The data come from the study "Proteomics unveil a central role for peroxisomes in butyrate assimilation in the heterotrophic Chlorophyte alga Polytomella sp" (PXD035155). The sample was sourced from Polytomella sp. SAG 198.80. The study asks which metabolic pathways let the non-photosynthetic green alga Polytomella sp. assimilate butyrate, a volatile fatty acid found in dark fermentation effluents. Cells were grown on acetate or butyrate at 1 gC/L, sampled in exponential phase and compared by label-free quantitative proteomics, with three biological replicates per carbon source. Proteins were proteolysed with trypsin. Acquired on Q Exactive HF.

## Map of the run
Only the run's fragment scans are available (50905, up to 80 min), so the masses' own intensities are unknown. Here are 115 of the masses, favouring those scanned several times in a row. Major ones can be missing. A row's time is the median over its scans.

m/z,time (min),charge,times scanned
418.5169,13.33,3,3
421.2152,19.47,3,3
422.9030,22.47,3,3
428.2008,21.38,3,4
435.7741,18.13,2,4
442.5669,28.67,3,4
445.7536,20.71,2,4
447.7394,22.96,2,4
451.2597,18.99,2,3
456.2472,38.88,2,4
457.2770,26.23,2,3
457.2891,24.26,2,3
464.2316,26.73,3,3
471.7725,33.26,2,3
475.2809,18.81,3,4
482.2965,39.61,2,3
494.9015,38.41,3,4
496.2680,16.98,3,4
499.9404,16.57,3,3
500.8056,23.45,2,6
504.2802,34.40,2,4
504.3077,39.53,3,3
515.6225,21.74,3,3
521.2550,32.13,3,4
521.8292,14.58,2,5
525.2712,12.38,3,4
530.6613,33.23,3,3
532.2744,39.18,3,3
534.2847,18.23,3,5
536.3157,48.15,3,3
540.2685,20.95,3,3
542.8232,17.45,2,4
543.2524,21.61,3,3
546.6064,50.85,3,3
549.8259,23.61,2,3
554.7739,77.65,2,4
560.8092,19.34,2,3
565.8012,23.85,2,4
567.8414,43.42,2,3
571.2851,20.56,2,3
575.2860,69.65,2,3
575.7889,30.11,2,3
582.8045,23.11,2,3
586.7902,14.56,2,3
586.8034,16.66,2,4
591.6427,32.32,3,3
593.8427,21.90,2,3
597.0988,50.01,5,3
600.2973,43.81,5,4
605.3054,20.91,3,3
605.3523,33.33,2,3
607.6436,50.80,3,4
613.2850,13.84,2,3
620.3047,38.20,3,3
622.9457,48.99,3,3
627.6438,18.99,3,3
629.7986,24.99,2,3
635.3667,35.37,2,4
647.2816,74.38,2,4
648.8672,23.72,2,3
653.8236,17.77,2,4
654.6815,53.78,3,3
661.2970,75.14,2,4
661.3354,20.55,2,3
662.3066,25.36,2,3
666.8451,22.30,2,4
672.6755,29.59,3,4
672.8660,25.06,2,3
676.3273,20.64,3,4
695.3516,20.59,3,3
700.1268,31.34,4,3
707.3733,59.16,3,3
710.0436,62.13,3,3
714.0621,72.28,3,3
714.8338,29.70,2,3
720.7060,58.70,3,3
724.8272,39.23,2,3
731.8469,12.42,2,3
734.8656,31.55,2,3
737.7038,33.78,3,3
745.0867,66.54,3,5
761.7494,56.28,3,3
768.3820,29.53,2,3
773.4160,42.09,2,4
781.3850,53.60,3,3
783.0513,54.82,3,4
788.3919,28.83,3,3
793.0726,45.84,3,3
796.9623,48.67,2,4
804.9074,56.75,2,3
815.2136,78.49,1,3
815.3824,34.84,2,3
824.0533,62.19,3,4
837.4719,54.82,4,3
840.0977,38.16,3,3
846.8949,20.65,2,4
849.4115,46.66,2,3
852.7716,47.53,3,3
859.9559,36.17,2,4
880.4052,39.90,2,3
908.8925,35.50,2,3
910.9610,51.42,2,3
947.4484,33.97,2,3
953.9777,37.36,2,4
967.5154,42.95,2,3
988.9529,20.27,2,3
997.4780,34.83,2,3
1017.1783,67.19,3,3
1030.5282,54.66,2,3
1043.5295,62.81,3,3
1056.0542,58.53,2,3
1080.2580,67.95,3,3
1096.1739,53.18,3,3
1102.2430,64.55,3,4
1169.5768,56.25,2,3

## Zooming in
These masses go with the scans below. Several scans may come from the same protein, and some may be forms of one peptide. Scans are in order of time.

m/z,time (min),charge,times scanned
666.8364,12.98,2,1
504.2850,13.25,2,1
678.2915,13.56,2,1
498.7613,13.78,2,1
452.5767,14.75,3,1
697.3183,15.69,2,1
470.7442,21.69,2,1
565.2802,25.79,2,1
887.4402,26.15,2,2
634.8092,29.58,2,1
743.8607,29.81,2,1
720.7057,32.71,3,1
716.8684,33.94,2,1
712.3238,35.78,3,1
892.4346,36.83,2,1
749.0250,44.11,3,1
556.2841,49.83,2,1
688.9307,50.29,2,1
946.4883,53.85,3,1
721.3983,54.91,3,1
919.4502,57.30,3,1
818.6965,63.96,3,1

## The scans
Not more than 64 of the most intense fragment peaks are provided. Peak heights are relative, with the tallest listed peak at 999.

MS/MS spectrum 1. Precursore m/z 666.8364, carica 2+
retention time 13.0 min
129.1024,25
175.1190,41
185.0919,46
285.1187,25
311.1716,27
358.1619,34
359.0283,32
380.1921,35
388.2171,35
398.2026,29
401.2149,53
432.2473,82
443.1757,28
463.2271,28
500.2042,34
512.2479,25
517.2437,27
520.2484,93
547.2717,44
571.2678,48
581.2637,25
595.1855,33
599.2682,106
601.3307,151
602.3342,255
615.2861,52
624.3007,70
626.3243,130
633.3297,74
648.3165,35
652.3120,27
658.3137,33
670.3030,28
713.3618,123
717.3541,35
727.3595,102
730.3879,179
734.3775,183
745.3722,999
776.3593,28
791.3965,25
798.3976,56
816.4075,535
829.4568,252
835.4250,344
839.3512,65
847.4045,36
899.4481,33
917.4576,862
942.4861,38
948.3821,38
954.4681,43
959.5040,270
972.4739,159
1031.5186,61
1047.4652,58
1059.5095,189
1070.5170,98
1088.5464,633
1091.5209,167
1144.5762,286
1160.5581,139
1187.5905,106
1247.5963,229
Proposed peptide: STGGLTAPTDEGVK
Estimated confidence: confident
Source protein: NIPSNAP domain-containing protein (PPAR00522_LOCUS12547, A0A6U0WDE2, Polytomella parva)
Peak assignments: {"745.3722": "y7", "917.4576": "y9", "816.4075": "y8", "1144.5762": "y12", "599.2682": "PTDEGV internal", "727.3595": "y7-H2O", "432.2473": "y4", "798.3976": "y8-H2O", "547.2717": "y5", "648.3165": "y6", "658.3137": "prec-NH3++", "899.4481": "y9-H2O", "398.2026": "b5-H2O", "443.1757": "PTDE internal", "285.1187": "b4-H2O", "129.1024": "y1-H2O"}

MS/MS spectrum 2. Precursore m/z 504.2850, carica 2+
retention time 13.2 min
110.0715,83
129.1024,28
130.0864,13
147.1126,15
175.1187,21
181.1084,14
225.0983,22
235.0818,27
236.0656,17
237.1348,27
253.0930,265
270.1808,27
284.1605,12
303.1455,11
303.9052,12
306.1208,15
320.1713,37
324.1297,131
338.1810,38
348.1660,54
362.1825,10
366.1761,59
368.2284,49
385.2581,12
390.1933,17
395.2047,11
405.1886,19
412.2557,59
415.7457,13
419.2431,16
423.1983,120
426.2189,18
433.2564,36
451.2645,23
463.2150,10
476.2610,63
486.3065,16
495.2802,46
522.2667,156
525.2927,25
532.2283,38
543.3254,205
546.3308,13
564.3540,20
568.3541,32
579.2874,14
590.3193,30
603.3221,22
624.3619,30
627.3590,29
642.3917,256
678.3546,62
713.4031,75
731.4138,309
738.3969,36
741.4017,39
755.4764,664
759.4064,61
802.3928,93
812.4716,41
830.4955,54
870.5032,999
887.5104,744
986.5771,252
Proposed peptide: HDLVGTPIR
Estimated confidence: confident
Source protein: Ketoreductase domain-containing protein (PPAR00522_LOCUS1396, A0A7S0UK52, Polytomella parva)
Peak assignments: {"870.5032": "y8", "755.4764": "y7", "253.0930": "b2", "642.3917": "y6", "543.3254": "y5", "522.2667": "b5", "110.0715": "imm H", "366.1761": "b3", "348.1660": "b3-H2O", "368.2284": "y3-NH3", "495.2802": "prec-H2O++", "338.1810": "a3", "270.1808": "LVG internal", "235.0818": "b2-H2O", "225.0983": "a2", "175.1187": "y1", "486.3065": "y4", "385.2581": "y3"}

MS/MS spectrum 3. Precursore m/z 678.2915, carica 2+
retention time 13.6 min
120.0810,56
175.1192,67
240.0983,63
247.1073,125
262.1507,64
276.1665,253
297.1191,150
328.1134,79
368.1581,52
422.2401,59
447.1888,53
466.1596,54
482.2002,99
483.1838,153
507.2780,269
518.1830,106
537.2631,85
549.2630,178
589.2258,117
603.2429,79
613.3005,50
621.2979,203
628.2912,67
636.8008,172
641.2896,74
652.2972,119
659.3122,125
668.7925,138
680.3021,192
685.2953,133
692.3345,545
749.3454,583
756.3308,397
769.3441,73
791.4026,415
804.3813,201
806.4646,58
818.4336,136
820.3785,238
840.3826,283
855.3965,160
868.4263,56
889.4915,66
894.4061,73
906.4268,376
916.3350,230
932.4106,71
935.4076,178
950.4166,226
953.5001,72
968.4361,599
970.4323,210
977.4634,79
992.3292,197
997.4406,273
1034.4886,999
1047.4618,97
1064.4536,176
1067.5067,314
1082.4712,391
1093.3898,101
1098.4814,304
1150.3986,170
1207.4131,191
Proposed peptide: QYEDAPDDFQK
Estimated confidence: confident
Source protein: Peroxin-19 (PPAR00522_LOCUS22129, A0A7S0VN39, Polytomella parva)
Peak assignments: {"749.3454": "y6", "820.3785": "y7", "916.3350": "b8-H2O", "935.4076": "y8", "1064.4536": "y9", "652.2972": "y5", "589.2258": "b5-H2O", "518.1830": "b4-H2O", "537.2631": "y4", "422.2401": "y3", "120.0810": "imm F"}
Looks chimeric with: TALVQAQESYSR (2+, m/z 676.84): y1 175.1192, y2 262.1507, y5 641.2896, y6 769.3441, y7 840.3826, y8 968.4361, y9 1067.5067

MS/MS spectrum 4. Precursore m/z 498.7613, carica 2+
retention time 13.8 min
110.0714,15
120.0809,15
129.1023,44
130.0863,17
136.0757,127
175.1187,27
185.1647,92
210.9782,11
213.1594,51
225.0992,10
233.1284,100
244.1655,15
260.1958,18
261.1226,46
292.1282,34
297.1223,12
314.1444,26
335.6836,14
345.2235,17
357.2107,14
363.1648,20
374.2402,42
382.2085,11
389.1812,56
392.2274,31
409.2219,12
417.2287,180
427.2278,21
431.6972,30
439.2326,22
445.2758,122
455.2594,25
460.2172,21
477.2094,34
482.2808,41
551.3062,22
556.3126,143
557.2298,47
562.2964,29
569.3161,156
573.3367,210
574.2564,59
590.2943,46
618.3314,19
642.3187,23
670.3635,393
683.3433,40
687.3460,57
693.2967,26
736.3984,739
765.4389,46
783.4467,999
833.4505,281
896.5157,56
Proposed peptide: YPYQANIK
Estimated confidence: confident
Source protein: NADH-cytochrome b5 reductase (PPAR00522_LOCUS2090, A0A7S0ULK4, Polytomella parva)
Peak assignments: {"736.3984": "y6", "833.4505": "y7", "573.3367": "y5", "417.2287": "y7++", "556.3126": "y5-NH3", "136.0757": "imm Y", "445.2758": "y4", "233.1284": "a2", "687.3460": "PYQANI internal", "389.1812": "PYQ internal", "261.1226": "b2", "129.1023": "y1-H2O", "374.2402": "y3", "292.1282": "YQ internal", "477.2094": "YQAN internal", "314.1444": "QAN internal", "427.2278": "QANI internal", "460.2172": "PYQA internal", "363.1648": "YQA internal", "260.1958": "y2", "130.0863": "y1-NH3", "357.2107": "y3-NH3"}

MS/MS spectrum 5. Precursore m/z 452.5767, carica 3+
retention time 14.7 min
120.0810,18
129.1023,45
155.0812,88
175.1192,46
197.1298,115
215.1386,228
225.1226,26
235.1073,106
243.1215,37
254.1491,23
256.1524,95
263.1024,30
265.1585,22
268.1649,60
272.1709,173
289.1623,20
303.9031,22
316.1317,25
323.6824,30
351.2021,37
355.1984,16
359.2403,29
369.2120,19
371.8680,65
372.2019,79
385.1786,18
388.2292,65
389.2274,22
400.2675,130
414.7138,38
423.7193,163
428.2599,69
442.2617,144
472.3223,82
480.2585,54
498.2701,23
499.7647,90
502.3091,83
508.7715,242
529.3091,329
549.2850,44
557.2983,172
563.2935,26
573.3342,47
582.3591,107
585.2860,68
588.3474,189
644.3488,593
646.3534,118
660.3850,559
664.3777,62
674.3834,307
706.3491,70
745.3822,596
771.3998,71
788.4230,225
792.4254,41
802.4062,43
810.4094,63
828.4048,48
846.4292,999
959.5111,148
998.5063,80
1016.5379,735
Proposed peptide: none found

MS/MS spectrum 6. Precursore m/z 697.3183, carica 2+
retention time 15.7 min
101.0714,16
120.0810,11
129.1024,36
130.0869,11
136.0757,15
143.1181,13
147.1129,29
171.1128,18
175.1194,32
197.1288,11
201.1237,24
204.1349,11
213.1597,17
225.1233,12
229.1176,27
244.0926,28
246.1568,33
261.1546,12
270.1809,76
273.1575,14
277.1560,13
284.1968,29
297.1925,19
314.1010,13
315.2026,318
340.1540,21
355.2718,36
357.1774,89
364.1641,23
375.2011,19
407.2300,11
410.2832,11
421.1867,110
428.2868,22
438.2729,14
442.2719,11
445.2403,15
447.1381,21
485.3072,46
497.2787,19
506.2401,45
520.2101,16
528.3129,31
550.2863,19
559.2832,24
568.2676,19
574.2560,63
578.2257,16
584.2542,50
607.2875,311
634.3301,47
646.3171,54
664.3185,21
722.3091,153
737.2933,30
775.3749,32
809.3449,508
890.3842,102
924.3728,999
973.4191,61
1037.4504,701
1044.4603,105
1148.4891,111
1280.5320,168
Proposed peptide: LDQLDSDTMEAR
Estimated confidence: confident
Source protein: ABC transporter domain-containing protein (PPAR00522_LOCUS21, A0A7S0UIB1, Polytomella parva)
Peak assignments: {"924.3728": "y8", "1037.4504": "y9", "809.3449": "y7", "607.2875": "y5", "1280.5320": "y11", "722.3091": "y6", "1148.4891": "b10", "357.1774": "b3", "574.2560": "y10-H2O++", "506.2401": "y4", "246.1568": "y2", "175.1194": "y1", "244.0926": "DQ internal", "229.1176": "b2", "201.1237": "a2", "340.1540": "b3-NH3", "568.2676": "b5-NH3", "375.2011": "y3", "101.0714": "imm Q"}

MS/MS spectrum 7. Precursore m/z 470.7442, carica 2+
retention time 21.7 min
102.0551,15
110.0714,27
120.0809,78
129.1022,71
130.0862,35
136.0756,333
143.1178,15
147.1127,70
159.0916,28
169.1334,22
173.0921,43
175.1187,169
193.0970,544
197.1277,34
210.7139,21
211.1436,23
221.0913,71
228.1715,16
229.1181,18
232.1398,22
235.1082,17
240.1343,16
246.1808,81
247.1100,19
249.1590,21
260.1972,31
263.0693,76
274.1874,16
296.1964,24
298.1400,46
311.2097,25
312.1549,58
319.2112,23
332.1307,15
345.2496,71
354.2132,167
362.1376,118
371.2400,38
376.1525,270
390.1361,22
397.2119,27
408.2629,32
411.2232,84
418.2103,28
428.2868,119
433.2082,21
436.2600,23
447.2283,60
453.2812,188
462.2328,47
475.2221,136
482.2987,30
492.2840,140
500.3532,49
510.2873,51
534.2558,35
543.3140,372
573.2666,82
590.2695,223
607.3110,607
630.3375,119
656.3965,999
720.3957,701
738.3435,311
Proposed peptide: GYLDM[Oxidation]VVK
Estimated confidence: confident
Source protein: NADH-cytochrome b5 reductase (PPAR00522_LOCUS2090, A0A7S0ULK4, Polytomella parva)
Peak assignments: {"656.3965": "y6-CH4SO", "720.3957": "y6", "607.3110": "y5", "193.0970": "a2", "543.3140": "y5-CH4SO", "136.0756": "imm Y", "376.1525": "LDM[Oxidation] internal", "492.2840": "y4", "475.2221": "LDM[Oxidation]V internal", "428.2868": "y4-CH4SO", "362.1376": "DM[Oxidation]V internal", "246.1808": "y2", "221.0913": "b2", "345.2496": "y3", "129.1022": "y1-H2O", "147.1127": "y1", "462.2328": "prec-NH3++", "130.0862": "y1-NH3", "228.1715": "y2-H2O"}

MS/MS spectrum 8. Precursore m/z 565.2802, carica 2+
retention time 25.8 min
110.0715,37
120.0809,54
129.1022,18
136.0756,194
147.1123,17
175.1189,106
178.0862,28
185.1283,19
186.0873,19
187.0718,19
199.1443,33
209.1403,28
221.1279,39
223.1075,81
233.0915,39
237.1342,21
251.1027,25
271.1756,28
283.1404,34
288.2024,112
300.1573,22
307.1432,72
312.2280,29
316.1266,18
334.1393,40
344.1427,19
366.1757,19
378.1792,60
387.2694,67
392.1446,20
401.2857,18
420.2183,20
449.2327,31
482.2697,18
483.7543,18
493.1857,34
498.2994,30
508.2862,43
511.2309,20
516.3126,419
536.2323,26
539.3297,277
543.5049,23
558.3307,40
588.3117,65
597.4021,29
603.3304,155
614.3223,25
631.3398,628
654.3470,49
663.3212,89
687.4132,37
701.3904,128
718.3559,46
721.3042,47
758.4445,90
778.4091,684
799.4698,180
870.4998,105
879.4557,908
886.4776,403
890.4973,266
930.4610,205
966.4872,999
Proposed peptide: YSTFDEVIR
Estimated confidence: confident
Source protein: Aldehyde dehydrogenase domain-containing protein (PPAR00522_LOCUS17301, A0A7S0VE95, Polytomella parva)
Peak assignments: {"966.4872": "y8", "879.4557": "y7", "778.4091": "y6", "631.3398": "y5", "516.3126": "y4", "136.0756": "imm Y", "288.2024": "y2", "175.1189": "y1", "223.1075": "a2", "387.2694": "y3", "120.0809": "imm F", "334.1393": "b3-H2O", "233.0915": "b2-H2O", "498.2994": "y4-H2O", "271.1756": "y2-NH3", "251.1027": "b2", "392.1446": "FDE internal", "344.1427": "DEV internal"}

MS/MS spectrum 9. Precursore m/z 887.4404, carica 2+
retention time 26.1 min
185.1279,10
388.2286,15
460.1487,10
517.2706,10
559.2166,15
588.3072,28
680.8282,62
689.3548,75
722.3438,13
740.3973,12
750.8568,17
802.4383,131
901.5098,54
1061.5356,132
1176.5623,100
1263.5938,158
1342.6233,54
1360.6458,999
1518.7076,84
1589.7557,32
Proposed peptide: ALAGTPSDC[Carbamidomethyl]VLTAEAAAR
Estimated confidence: confident
Source protein: Peptidase M20 dimerisation domain-containing protein (PPAR00522_LOCUS15476, A0A7S0VFN2, Polytomella parva)
Peak assignments: {"1360.6458": "y13", "1263.5938": "y12", "1061.5356": "y10", "802.4383": "y8", "1176.5623": "y11", "1518.7076": "y15", "689.3548": "y7", "680.8282": "y13++", "901.5098": "y9", "1589.7557": "y16", "588.3072": "y6", "750.8568": "y15-H2O++", "559.2166": "PSDC[Carbamidomethyl]V internal", "388.2286": "y4", "722.3438": "y14-H2O++", "517.2706": "y5", "460.1487": "PSDC[Carbamidomethyl] internal", "185.1279": "b2"}

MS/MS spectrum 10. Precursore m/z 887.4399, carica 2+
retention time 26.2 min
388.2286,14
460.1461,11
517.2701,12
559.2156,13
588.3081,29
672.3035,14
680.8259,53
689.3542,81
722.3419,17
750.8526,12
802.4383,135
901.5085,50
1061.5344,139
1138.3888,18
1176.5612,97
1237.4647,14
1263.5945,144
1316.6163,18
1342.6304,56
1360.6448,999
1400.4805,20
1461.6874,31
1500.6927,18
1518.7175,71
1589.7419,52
Same precursor as scan 9 and at about the same time. Shared peaks include that scan's y9, y10, y11, y12, y13, y13++, y15 and y16.
Proposed peptide: ALAGTPSDC[Carbamidomethyl]VLTAEAAAR
Estimated confidence: confident
Source protein: Peptidase M20 dimerisation domain-containing protein (PPAR00522_LOCUS15476, A0A7S0VFN2, Polytomella parva)
Peak assignments: {"1360.6448": "y13", "1263.5945": "y12", "1061.5344": "y10", "802.4383": "y8", "1176.5612": "y11", "689.3542": "y7", "1518.7175": "y15", "1342.6304": "y13-H2O", "680.8259": "y13++", "1589.7419": "y16", "901.5085": "y9", "1461.6874": "y14", "588.3081": "y6", "1500.6927": "y15-H2O", "722.3419": "y14-H2O++", "388.2286": "y4", "672.3035": "PSDC[Carbamidomethyl]VL internal", "559.2156": "PSDC[Carbamidomethyl]V internal", "517.2701": "y5", "750.8526": "y15-H2O++", "460.1461": "PSDC[Carbamidomethyl] internal"}

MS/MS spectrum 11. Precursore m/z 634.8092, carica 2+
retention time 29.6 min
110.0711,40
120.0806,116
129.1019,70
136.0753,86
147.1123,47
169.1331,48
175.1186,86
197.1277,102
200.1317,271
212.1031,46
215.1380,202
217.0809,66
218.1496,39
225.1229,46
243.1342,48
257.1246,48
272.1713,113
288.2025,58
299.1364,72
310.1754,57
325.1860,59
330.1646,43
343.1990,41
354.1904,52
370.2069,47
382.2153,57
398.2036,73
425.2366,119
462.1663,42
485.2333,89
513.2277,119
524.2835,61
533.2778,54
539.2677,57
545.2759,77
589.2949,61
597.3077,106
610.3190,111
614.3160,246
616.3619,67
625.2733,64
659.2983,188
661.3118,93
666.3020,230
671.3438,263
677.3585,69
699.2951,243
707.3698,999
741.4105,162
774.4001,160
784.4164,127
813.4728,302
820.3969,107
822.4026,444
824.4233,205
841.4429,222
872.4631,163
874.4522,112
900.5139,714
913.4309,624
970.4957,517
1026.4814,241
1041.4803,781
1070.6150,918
Proposed peptide: ELGFDPSNVYK
Estimated confidence: confident
Source protein: NADH-cytochrome b5 reductase (PPAR00522_LOCUS2090, A0A7S0ULK4, Polytomella parva)
Peak assignments: {"707.3698": "y6", "822.4026": "y7", "1026.4814": "y9", "215.1380": "a2", "659.2983": "b6", "120.0806": "imm F", "610.3190": "y5", "485.2333": "y8++", "136.0753": "imm Y", "398.2036": "PSNV internal", "299.1364": "PSN internal", "129.1019": "y1-H2O", "310.1754": "y2", "354.1904": "y6++", "243.1342": "b2", "147.1123": "y1", "225.1229": "b2-H2O"}

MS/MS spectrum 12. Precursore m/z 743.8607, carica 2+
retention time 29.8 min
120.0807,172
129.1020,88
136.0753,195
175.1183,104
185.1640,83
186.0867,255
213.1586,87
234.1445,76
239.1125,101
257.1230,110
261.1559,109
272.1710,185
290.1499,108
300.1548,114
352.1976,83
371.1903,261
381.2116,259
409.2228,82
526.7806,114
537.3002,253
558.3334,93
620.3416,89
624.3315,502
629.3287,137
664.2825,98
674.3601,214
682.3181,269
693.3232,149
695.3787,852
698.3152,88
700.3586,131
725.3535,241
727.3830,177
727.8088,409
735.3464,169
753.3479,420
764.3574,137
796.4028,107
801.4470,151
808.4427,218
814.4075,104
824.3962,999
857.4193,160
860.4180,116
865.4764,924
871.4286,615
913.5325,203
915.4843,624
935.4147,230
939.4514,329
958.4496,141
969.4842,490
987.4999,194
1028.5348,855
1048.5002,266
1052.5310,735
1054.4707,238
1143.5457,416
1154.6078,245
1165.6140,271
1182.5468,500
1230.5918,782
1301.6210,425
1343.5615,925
Proposed peptide: ANASDYGLASGVFSK
Estimated confidence: confident
Source protein: Aldehyde dehydrogenase domain-containing protein (PPAR00522_LOCUS17301, A0A7S0VE95, Polytomella parva)
Peak assignments: {"865.4764": "y9", "1028.5348": "y10", "695.3787": "y7", "1230.5918": "y12", "624.3315": "y6", "1301.6210": "y13", "1143.5457": "y11", "381.2116": "y3", "186.0867": "b2", "537.3002": "y5", "808.4427": "y8", "136.0753": "imm Y", "120.0807": "imm F", "735.3464": "prec-NH3++", "257.1230": "b3", "239.1125": "b3-H2O", "129.1020": "y1-H2O", "234.1445": "y2"}

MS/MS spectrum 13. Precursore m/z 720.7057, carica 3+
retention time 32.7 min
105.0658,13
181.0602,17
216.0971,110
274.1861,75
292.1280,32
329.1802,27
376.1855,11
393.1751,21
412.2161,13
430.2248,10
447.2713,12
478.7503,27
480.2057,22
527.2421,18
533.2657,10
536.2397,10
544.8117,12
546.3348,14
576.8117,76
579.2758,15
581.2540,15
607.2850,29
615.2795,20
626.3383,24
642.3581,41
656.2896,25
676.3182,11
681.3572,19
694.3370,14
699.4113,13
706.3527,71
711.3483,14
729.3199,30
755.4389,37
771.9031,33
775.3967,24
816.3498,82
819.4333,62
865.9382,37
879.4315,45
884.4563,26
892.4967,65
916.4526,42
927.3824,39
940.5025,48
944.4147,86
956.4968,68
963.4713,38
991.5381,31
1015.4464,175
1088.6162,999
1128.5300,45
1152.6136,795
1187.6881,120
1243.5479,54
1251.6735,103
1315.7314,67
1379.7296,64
Proposed peptide: SQLTSTYQVPVHIVAM[Oxidation]DVR
Estimated confidence: confident
Source protein: Ketoreductase domain-containing protein (PPAR00522_LOCUS1396, A0A7S0UK52, Polytomella parva)
Peak assignments: {"1088.6162": "y10-CH4SO", "1152.6136": "y10", "1187.6881": "y11-CH4SO", "216.0971": "b2", "1251.6735": "y11", "576.8117": "y10++", "274.1861": "y2", "706.3527": "y6", "956.4968": "y8", "892.4967": "y8-CH4SO", "1379.7296": "y12", "819.4333": "y7", "642.3581": "y6-CH4SO", "865.9382": "y15++", "755.4389": "y7-CH4SO", "771.9031": "y13++", "292.1280": "YQ internal", "607.2850": "y5", "329.1802": "b3", "478.7503": "y8++", "626.3383": "y11++", "480.2057": "STYQ internal", "393.1751": "TYQ internal", "681.3572": "y12-H2O++", "546.3348": "PVHIV internal", "412.2161": "b4-H2O", "447.2713": "PVHI internal", "544.8117": "y10-CH4SO++", "536.2397": "y4", "430.2248": "b4"}

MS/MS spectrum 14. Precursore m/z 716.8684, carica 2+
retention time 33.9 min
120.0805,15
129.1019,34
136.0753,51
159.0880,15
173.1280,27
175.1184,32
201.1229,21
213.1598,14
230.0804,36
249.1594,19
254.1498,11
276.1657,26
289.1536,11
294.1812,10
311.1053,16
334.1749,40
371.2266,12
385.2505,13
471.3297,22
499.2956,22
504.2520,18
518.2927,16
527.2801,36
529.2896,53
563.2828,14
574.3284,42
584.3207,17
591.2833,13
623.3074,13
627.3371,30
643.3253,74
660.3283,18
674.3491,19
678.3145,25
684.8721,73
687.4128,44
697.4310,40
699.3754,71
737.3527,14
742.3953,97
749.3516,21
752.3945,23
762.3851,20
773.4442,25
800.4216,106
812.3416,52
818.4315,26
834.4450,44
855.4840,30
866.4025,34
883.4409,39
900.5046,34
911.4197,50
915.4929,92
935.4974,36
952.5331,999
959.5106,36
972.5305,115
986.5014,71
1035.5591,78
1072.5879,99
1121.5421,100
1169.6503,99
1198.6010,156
Proposed peptide: AVYM[Oxidation]PLVNPAWR
Estimated confidence: probable
Source protein: Aldehyde dehydrogenase domain-containing protein (PPAR00522_LOCUS17301, A0A7S0VE95, Polytomella parva)
Peak assignments: {"952.5331": "y8", "742.3953": "y6", "643.3253": "y5", "684.8721": "prec-CH4SO++", "529.2896": "y4", "136.0753": "imm Y", "334.1749": "b3", "935.4974": "y8-NH3", "175.1184": "y1", "855.4840": "y7", "311.1053": "YM[Oxidation] internal", "213.1598": "LV internal", "623.3074": "y10-NH3++"}

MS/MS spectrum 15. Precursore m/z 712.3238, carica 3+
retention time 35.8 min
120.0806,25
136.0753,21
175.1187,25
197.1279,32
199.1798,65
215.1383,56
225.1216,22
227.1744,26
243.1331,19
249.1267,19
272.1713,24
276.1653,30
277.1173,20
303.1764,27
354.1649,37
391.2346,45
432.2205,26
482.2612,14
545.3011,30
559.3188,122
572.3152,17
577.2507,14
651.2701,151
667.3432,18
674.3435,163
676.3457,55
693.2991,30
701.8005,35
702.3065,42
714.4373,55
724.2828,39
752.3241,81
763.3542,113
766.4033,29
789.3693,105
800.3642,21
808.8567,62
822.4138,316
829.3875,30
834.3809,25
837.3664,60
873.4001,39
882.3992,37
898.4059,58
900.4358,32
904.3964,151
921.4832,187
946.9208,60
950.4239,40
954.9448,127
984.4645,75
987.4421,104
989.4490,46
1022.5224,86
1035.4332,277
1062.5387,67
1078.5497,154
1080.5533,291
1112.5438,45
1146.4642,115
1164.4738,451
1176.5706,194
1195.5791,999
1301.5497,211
Proposed peptide: ELEFLTTHEMDDEIEQR
Estimated confidence: confident
Source protein: ABC transporter domain-containing protein (PPAR00522_LOCUS21, A0A7S0UIB1, Polytomella parva)
Peak assignments: {"1164.4738": "y9", "1035.4332": "y8", "1301.5497": "y10", "674.3435": "y5", "904.3964": "y7", "651.2701": "y10++", "1146.4642": "y9-H2O", "789.3693": "y6", "752.3241": "y12++", "808.8567": "y13++", "946.9208": "y15++", "215.1383": "a2", "702.3065": "y11++ isotope", "873.4001": "y14-H2O++", "354.1649": "b3-H2O", "882.3992": "y14++", "701.8005": "y11++", "545.3011": "y4", "693.2991": "y11-NH3++", "303.1764": "y2", "432.2205": "y3", "120.0806": "imm F", "175.1187": "y1", "225.1216": "b2-H2O", "800.3642": "y13-NH3++", "243.1331": "b2"}

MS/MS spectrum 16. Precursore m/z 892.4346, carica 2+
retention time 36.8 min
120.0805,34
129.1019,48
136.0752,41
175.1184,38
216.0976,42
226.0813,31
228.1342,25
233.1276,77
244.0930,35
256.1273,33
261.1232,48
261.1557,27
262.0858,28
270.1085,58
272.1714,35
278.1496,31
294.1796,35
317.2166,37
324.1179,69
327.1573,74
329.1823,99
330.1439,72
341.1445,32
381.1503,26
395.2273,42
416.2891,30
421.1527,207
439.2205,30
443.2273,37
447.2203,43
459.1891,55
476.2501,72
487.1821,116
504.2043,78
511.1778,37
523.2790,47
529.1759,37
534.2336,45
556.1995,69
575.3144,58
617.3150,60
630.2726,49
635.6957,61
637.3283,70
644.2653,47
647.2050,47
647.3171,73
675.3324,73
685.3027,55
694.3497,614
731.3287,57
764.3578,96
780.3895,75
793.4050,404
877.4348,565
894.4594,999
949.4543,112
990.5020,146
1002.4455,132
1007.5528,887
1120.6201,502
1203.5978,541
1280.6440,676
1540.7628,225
Proposed peptide: QDPYC[Carbamidomethyl]IITVGNQTFK
Estimated confidence: confident
Source protein: C2 domain-containing protein (PPAR00522_LOCUS21331, A0A7S0YQC7, Polytomella parva)
Peak assignments: {"894.4594": "y8", "1007.5528": "y9", "1280.6440": "y11", "694.3497": "y6", "877.4348": "y8-NH3", "1120.6201": "y10", "793.4050": "y7", "1540.7628": "y13", "421.1527": "PYC[Carbamidomethyl] internal", "990.5020": "y9-NH3", "487.1821": "b4-NH3", "504.2043": "b4", "233.1276": "PY-CO internal", "647.3171": "PYC[Carbamidomethyl]II internal", "637.3283": "y5", "324.1179": "b3-NH3", "129.1019": "y1-H2O", "261.1232": "PY internal", "523.2790": "y4", "647.2050": "b5-NH3", "534.2336": "PYC[Carbamidomethyl]I internal", "216.0976": "a2", "395.2273": "y3", "136.0752": "imm Y", "244.0930": "b2", "294.1796": "y2", "120.0805": "imm F", "341.1445": "b3", "226.0813": "b2-H2O", "439.2205": "y8-NH3++"}

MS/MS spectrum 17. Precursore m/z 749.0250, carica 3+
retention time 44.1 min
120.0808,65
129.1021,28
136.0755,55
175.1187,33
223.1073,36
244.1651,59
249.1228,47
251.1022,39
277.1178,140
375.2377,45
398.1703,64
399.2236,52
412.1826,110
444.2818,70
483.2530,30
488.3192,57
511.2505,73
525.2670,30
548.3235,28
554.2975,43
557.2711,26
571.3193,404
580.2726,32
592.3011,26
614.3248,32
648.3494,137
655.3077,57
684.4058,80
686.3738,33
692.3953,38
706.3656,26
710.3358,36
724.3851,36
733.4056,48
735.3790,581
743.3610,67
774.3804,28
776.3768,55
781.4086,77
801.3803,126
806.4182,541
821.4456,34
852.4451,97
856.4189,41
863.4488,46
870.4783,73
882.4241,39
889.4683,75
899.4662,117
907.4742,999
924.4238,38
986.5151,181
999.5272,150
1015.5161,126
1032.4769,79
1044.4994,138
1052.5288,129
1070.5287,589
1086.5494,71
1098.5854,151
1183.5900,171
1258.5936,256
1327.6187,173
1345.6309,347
Proposed peptide: FELPEGQVSGMYTASC[Carbamidomethyl]LVTR
Estimated confidence: confident
Source protein: NADH-cytochrome b5 reductase (PPAR00522_LOCUS2090, A0A7S0ULK4, Polytomella parva)
Peak assignments: {"907.4742": "y8", "1070.5287": "y9", "735.3790": "y6", "806.4182": "y7", "1345.6309": "y12", "1258.5936": "y11", "1327.6187": "y12-H2O", "277.1178": "b2", "1044.4994": "b10", "648.3494": "y5", "1052.5288": "y9-H2O", "801.3803": "b7", "412.1826": "PEGQ internal", "511.2505": "PEGQV internal", "120.0808": "imm F", "488.3192": "y4", "655.3077": "b6-H2O", "136.0755": "imm Y", "249.1228": "a2", "375.2377": "y3", "175.1187": "y1"}

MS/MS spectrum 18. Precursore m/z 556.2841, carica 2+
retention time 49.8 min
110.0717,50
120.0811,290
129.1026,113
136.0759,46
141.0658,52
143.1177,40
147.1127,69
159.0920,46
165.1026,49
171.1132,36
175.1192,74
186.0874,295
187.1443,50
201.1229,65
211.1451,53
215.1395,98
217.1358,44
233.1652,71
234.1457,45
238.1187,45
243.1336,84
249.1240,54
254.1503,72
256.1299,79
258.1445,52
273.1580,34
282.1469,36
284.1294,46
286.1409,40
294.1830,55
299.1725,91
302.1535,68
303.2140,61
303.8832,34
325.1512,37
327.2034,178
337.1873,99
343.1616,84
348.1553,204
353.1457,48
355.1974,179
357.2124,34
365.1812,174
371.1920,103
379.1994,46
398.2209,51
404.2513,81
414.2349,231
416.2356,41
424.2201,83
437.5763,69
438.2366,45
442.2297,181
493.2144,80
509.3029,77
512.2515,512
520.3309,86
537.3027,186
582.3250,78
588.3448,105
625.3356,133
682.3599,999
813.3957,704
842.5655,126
Proposed peptide: ANLMGLFW[Dioxidation]K
Estimated confidence: probable
Source protein: NADH-cytochrome b5 reductase (PPAR00522_LOCUS2090, A0A7S0ULK4, Polytomella parva)
Peak assignments: {"682.3599": "y5", "813.3957": "y6", "512.2515": "y3", "186.0874": "b2", "120.0811": "imm F", "348.1553": "y2-NH3", "365.1812": "y2", "625.3356": "y4", "129.1026": "y1-H2O", "299.1725": "b3", "147.1127": "y1", "302.1535": "LMG internal", "159.0920": "imm W", "143.1177": "GL-CO internal", "282.1469": "b3-NH3", "171.1132": "GL internal"}

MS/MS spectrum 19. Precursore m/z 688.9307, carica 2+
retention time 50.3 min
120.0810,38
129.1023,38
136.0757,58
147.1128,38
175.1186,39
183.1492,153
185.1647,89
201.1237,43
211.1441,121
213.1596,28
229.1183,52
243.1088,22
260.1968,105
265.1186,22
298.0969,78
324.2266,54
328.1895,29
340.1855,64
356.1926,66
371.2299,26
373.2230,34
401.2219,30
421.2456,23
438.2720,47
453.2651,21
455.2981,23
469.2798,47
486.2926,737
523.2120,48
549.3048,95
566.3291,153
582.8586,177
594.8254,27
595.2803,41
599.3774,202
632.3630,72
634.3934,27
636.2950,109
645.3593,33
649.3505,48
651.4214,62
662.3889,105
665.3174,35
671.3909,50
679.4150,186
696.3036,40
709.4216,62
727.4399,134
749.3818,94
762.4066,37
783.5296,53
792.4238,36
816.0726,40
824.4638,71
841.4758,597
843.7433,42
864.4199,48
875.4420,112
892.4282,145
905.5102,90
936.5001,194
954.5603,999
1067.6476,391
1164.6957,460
Proposed peptide: LVPLLNQLPELK
Estimated confidence: confident
Source protein: Dihydroorotase, mitochondrial (PPAR00522_LOCUS17439, A0A7S0VIZ1, Polytomella parva)
Peak assignments: {"954.5603": "y8", "486.2926": "y4", "841.4758": "y7", "1164.6957": "y10", "1067.6476": "y9", "599.3774": "y5", "679.4150": "PLLNQL internal", "582.8586": "y10++", "566.3291": "PLLNQ internal", "183.1492": "PL-CO internal", "727.4399": "y6", "211.1441": "PL internal", "260.1968": "y2", "185.1647": "a2", "356.1926": "LNQ internal", "340.1855": "LPE internal", "709.4216": "y6-H2O", "324.2266": "PLL internal", "438.2720": "PLLN internal", "469.2798": "LLNQ internal", "147.1128": "y1", "129.1023": "y1-H2O", "213.1596": "b2", "371.2299": "y3-H2O", "421.2456": "y7++", "243.1088": "NQ internal"}

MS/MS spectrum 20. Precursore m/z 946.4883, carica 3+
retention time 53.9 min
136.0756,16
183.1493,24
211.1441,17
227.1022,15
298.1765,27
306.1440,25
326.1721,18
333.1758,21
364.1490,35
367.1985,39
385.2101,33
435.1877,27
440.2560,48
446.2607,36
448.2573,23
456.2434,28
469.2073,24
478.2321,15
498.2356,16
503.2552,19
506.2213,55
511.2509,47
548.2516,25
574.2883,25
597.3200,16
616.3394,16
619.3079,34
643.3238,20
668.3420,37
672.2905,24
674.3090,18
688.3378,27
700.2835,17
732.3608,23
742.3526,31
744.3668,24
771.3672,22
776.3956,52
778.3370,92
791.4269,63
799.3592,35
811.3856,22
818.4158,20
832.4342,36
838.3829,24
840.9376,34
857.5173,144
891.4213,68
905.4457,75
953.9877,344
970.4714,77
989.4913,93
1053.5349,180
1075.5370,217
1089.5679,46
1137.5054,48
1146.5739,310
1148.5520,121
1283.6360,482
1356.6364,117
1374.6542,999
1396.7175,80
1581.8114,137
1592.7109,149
Proposed peptide: AEYAALLGAAPEVNAIHAGLEC[Carbamidomethyl]GILGEK
Estimated confidence: confident
Source protein: Peptidase M20 dimerisation domain-containing protein (PPAR00522_LOCUS15476, A0A7S0VFN2, Polytomella parva)
Peak assignments: {"1283.6360": "y12", "953.9877": "y18++", "1146.5739": "y11", "1075.5370": "y10", "1053.5349": "y21++", "1581.8114": "y15", "989.4913": "y19++", "1396.7175": "y13", "905.4457": "y8", "506.2213": "b5", "776.3956": "y7", "511.2509": "PEVNA internal", "832.4342": "y16-NH3++", "446.2607": "y4", "364.1490": "b3", "619.3079": "b6", "840.9376": "y16++", "435.1877": "b4", "306.1440": "YAA internal", "333.1758": "y3", "326.1721": "PEV internal", "136.0756": "imm Y", "227.1022": "PE internal"}

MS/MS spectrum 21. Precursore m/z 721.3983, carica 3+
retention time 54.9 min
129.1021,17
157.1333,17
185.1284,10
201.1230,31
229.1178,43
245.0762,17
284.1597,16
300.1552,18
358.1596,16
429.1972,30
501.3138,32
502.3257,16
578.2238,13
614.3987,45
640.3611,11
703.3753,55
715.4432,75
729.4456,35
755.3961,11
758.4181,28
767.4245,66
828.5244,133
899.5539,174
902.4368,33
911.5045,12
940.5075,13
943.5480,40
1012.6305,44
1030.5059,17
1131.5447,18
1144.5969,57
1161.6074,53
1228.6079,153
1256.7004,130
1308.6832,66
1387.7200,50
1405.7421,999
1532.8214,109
Proposed peptide: VEISTVKPFW[Dioxidation]DLTLNVLR
Estimated confidence: probable
Source protein: Peptidase M20 dimerisation domain-containing protein (PPAR00522_LOCUS15476, A0A7S0VFN2, Polytomella parva)
Peak assignments: {"1405.7421": "y11", "828.5244": "y7", "715.4432": "y6", "767.4245": "y12++", "1308.6832": "y10", "1144.5969": "y9-NH3", "703.3753": "y11++", "1161.6074": "y9", "1387.7200": "y11-H2O", "614.3987": "y5", "229.1178": "b2", "943.5480": "y8", "501.3138": "y4", "201.1230": "a2", "758.4181": "y12-H2O++", "578.2238": "PFW[Dioxidation]D internal"}

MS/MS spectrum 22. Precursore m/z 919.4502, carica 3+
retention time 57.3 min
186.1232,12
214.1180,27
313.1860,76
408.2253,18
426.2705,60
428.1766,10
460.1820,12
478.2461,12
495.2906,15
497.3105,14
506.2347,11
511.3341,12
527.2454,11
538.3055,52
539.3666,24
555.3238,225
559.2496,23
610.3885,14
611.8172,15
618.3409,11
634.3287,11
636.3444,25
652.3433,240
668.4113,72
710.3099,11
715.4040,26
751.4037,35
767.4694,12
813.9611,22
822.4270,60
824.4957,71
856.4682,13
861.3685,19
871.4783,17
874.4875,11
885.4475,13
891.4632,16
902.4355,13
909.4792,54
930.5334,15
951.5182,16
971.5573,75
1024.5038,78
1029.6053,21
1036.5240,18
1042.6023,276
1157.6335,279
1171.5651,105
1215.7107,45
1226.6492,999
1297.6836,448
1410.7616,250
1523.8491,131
Proposed peptide: GLHAGTVWVNC[Carbamidomethyl]YNLFDSAVPFGGFK
Estimated confidence: probable
Source protein: Aldehyde dehydrogenase domain-containing protein (PPAR00522_LOCUS17301, A0A7S0VE95, Polytomella parva)
Peak assignments: {"652.3433": "y6", "1171.5651": "y11", "1024.5038": "y10", "822.4270": "b8", "909.4792": "y9", "751.4037": "y7", "636.3444": "b7", "408.2253": "y4", "891.4632": "y9-H2O", "634.3287": "y12-NH3++", "618.3409": "b7-H2O"}

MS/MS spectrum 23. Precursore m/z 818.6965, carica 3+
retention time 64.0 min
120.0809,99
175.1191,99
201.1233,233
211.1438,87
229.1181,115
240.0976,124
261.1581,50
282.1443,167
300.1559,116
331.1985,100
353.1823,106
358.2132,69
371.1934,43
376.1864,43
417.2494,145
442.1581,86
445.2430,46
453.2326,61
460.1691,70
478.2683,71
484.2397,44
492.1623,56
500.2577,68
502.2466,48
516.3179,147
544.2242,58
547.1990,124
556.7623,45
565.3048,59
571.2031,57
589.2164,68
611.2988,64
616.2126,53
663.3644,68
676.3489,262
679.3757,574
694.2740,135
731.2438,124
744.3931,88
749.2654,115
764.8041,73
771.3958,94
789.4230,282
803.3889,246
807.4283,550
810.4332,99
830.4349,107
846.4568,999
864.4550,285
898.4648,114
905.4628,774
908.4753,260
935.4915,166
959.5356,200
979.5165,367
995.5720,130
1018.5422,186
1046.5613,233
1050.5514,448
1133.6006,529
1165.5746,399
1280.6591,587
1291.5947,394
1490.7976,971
Proposed peptide: none found

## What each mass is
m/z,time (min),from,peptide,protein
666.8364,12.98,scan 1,STGGLTAPTDEGVK,NIPSNAP domain-containing protein (A0A6U0WDE2)
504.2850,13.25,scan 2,HDLVGTPIR,Ketoreductase domain-containing protein (A0A7S0UK52)
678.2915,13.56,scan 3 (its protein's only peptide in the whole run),QYEDAPDDFQK,Peroxin-19 (A0A7S0VN39) (rests on one peptide)
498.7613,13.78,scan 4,YPYQANIK,NADH-cytochrome b5 reductase (A0A7S0ULK4)
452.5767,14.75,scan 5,unassigned,-
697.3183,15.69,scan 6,LDQLDSDTMEAR,ABC transporter domain-containing protein (A0A7S0UIB1)
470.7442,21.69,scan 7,GYLDM[Oxidation]VVK,NADH-cytochrome b5 reductase (A0A7S0ULK4)
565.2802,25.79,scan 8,YSTFDEVIR,Aldehyde dehydrogenase domain-containing protein (A0A7S0VE95)
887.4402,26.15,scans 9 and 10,ALAGTPSDC[Carbamidomethyl]VLTAEAAAR,Peptidase M20 dimerisation domain-containing protein (A0A7S0VFN2)
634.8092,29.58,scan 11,ELGFDPSNVYK,NADH-cytochrome b5 reductase (A0A7S0ULK4)
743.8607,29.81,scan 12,ANASDYGLASGVFSK,Aldehyde dehydrogenase domain-containing protein (A0A7S0VE95)
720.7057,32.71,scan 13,SQLTSTYQVPVHIVAM[Oxidation]DVR,Ketoreductase domain-containing protein (A0A7S0UK52)
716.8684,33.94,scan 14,AVYM[Oxidation]PLVNPAWR,Aldehyde dehydrogenase domain-containing protein (A0A7S0VE95)
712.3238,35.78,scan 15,ELEFLTTHEMDDEIEQR,ABC transporter domain-containing protein (A0A7S0UIB1)
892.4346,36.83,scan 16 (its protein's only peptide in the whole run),QDPYC[Carbamidomethyl]IITVGNQTFK,C2 domain-containing protein (A0A7S0YQC7) (rests on one peptide)
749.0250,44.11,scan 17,FELPEGQVSGMYTASC[Carbamidomethyl]LVTR,NADH-cytochrome b5 reductase (A0A7S0ULK4)
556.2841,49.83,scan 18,ANLMGLFW[Dioxidation]K,NADH-cytochrome b5 reductase (A0A7S0ULK4)
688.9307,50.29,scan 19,LVPLLNQLPELK,"Dihydroorotase, mitochondrial (A0A7S0VIZ1)"
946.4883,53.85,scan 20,AEYAALLGAAPEVNAIHAGLEC[Carbamidomethyl]GILGEK,Peptidase M20 dimerisation domain-containing protein (A0A7S0VFN2)
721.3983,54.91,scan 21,VEISTVKPFW[Dioxidation]DLTLNVLR,Peptidase M20 dimerisation domain-containing protein (A0A7S0VFN2)
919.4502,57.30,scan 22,GLHAGTVWVNC[Carbamidomethyl]YNLFDSAVPFGGFK,Aldehyde dehydrogenase domain-containing protein (A0A7S0VE95)
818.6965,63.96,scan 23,unassigned,-

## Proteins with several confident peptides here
- Scans 2 and 13: 2 peptides of Ketoreductase domain-containing protein (PPAR00522_LOCUS1396, A0A7S0UK52, Polytomella parva). These scans cover residues 58-76 and 183-191 of its 267 residues.
- Scans 4, 7, 11, 17 and 18: 5 peptides of NADH-cytochrome b5 reductase (PPAR00522_LOCUS2090, A0A7S0ULK4, Polytomella parva). These scans cover residues 64-83, 107-114, 143-150, 219-227 and 282-292 of its 293 residues.
- Scans 6 and 15: 2 peptides of ABC transporter domain-containing protein (PPAR00522_LOCUS21, A0A7S0UIB1, Polytomella parva). These scans cover residues 162-178 and 186-197 of its 389 residues.
- Scans 8, 12, 14 and 22: 4 peptides of Aldehyde dehydrogenase domain-containing protein (PPAR00522_LOCUS17301, A0A7S0VE95, Polytomella parva). These scans cover residues 462-470, 472-486, 497-521 and 542-553 of its 553 residues.
- Scans 9, 10, 20 and 21: 3 peptides of Peptidase M20 dimerisation domain-containing protein (PPAR00522_LOCUS15476, A0A7S0VFN2, Polytomella parva). These scans cover residues 84-101, 201-228 and 251-268 of its 273 residues.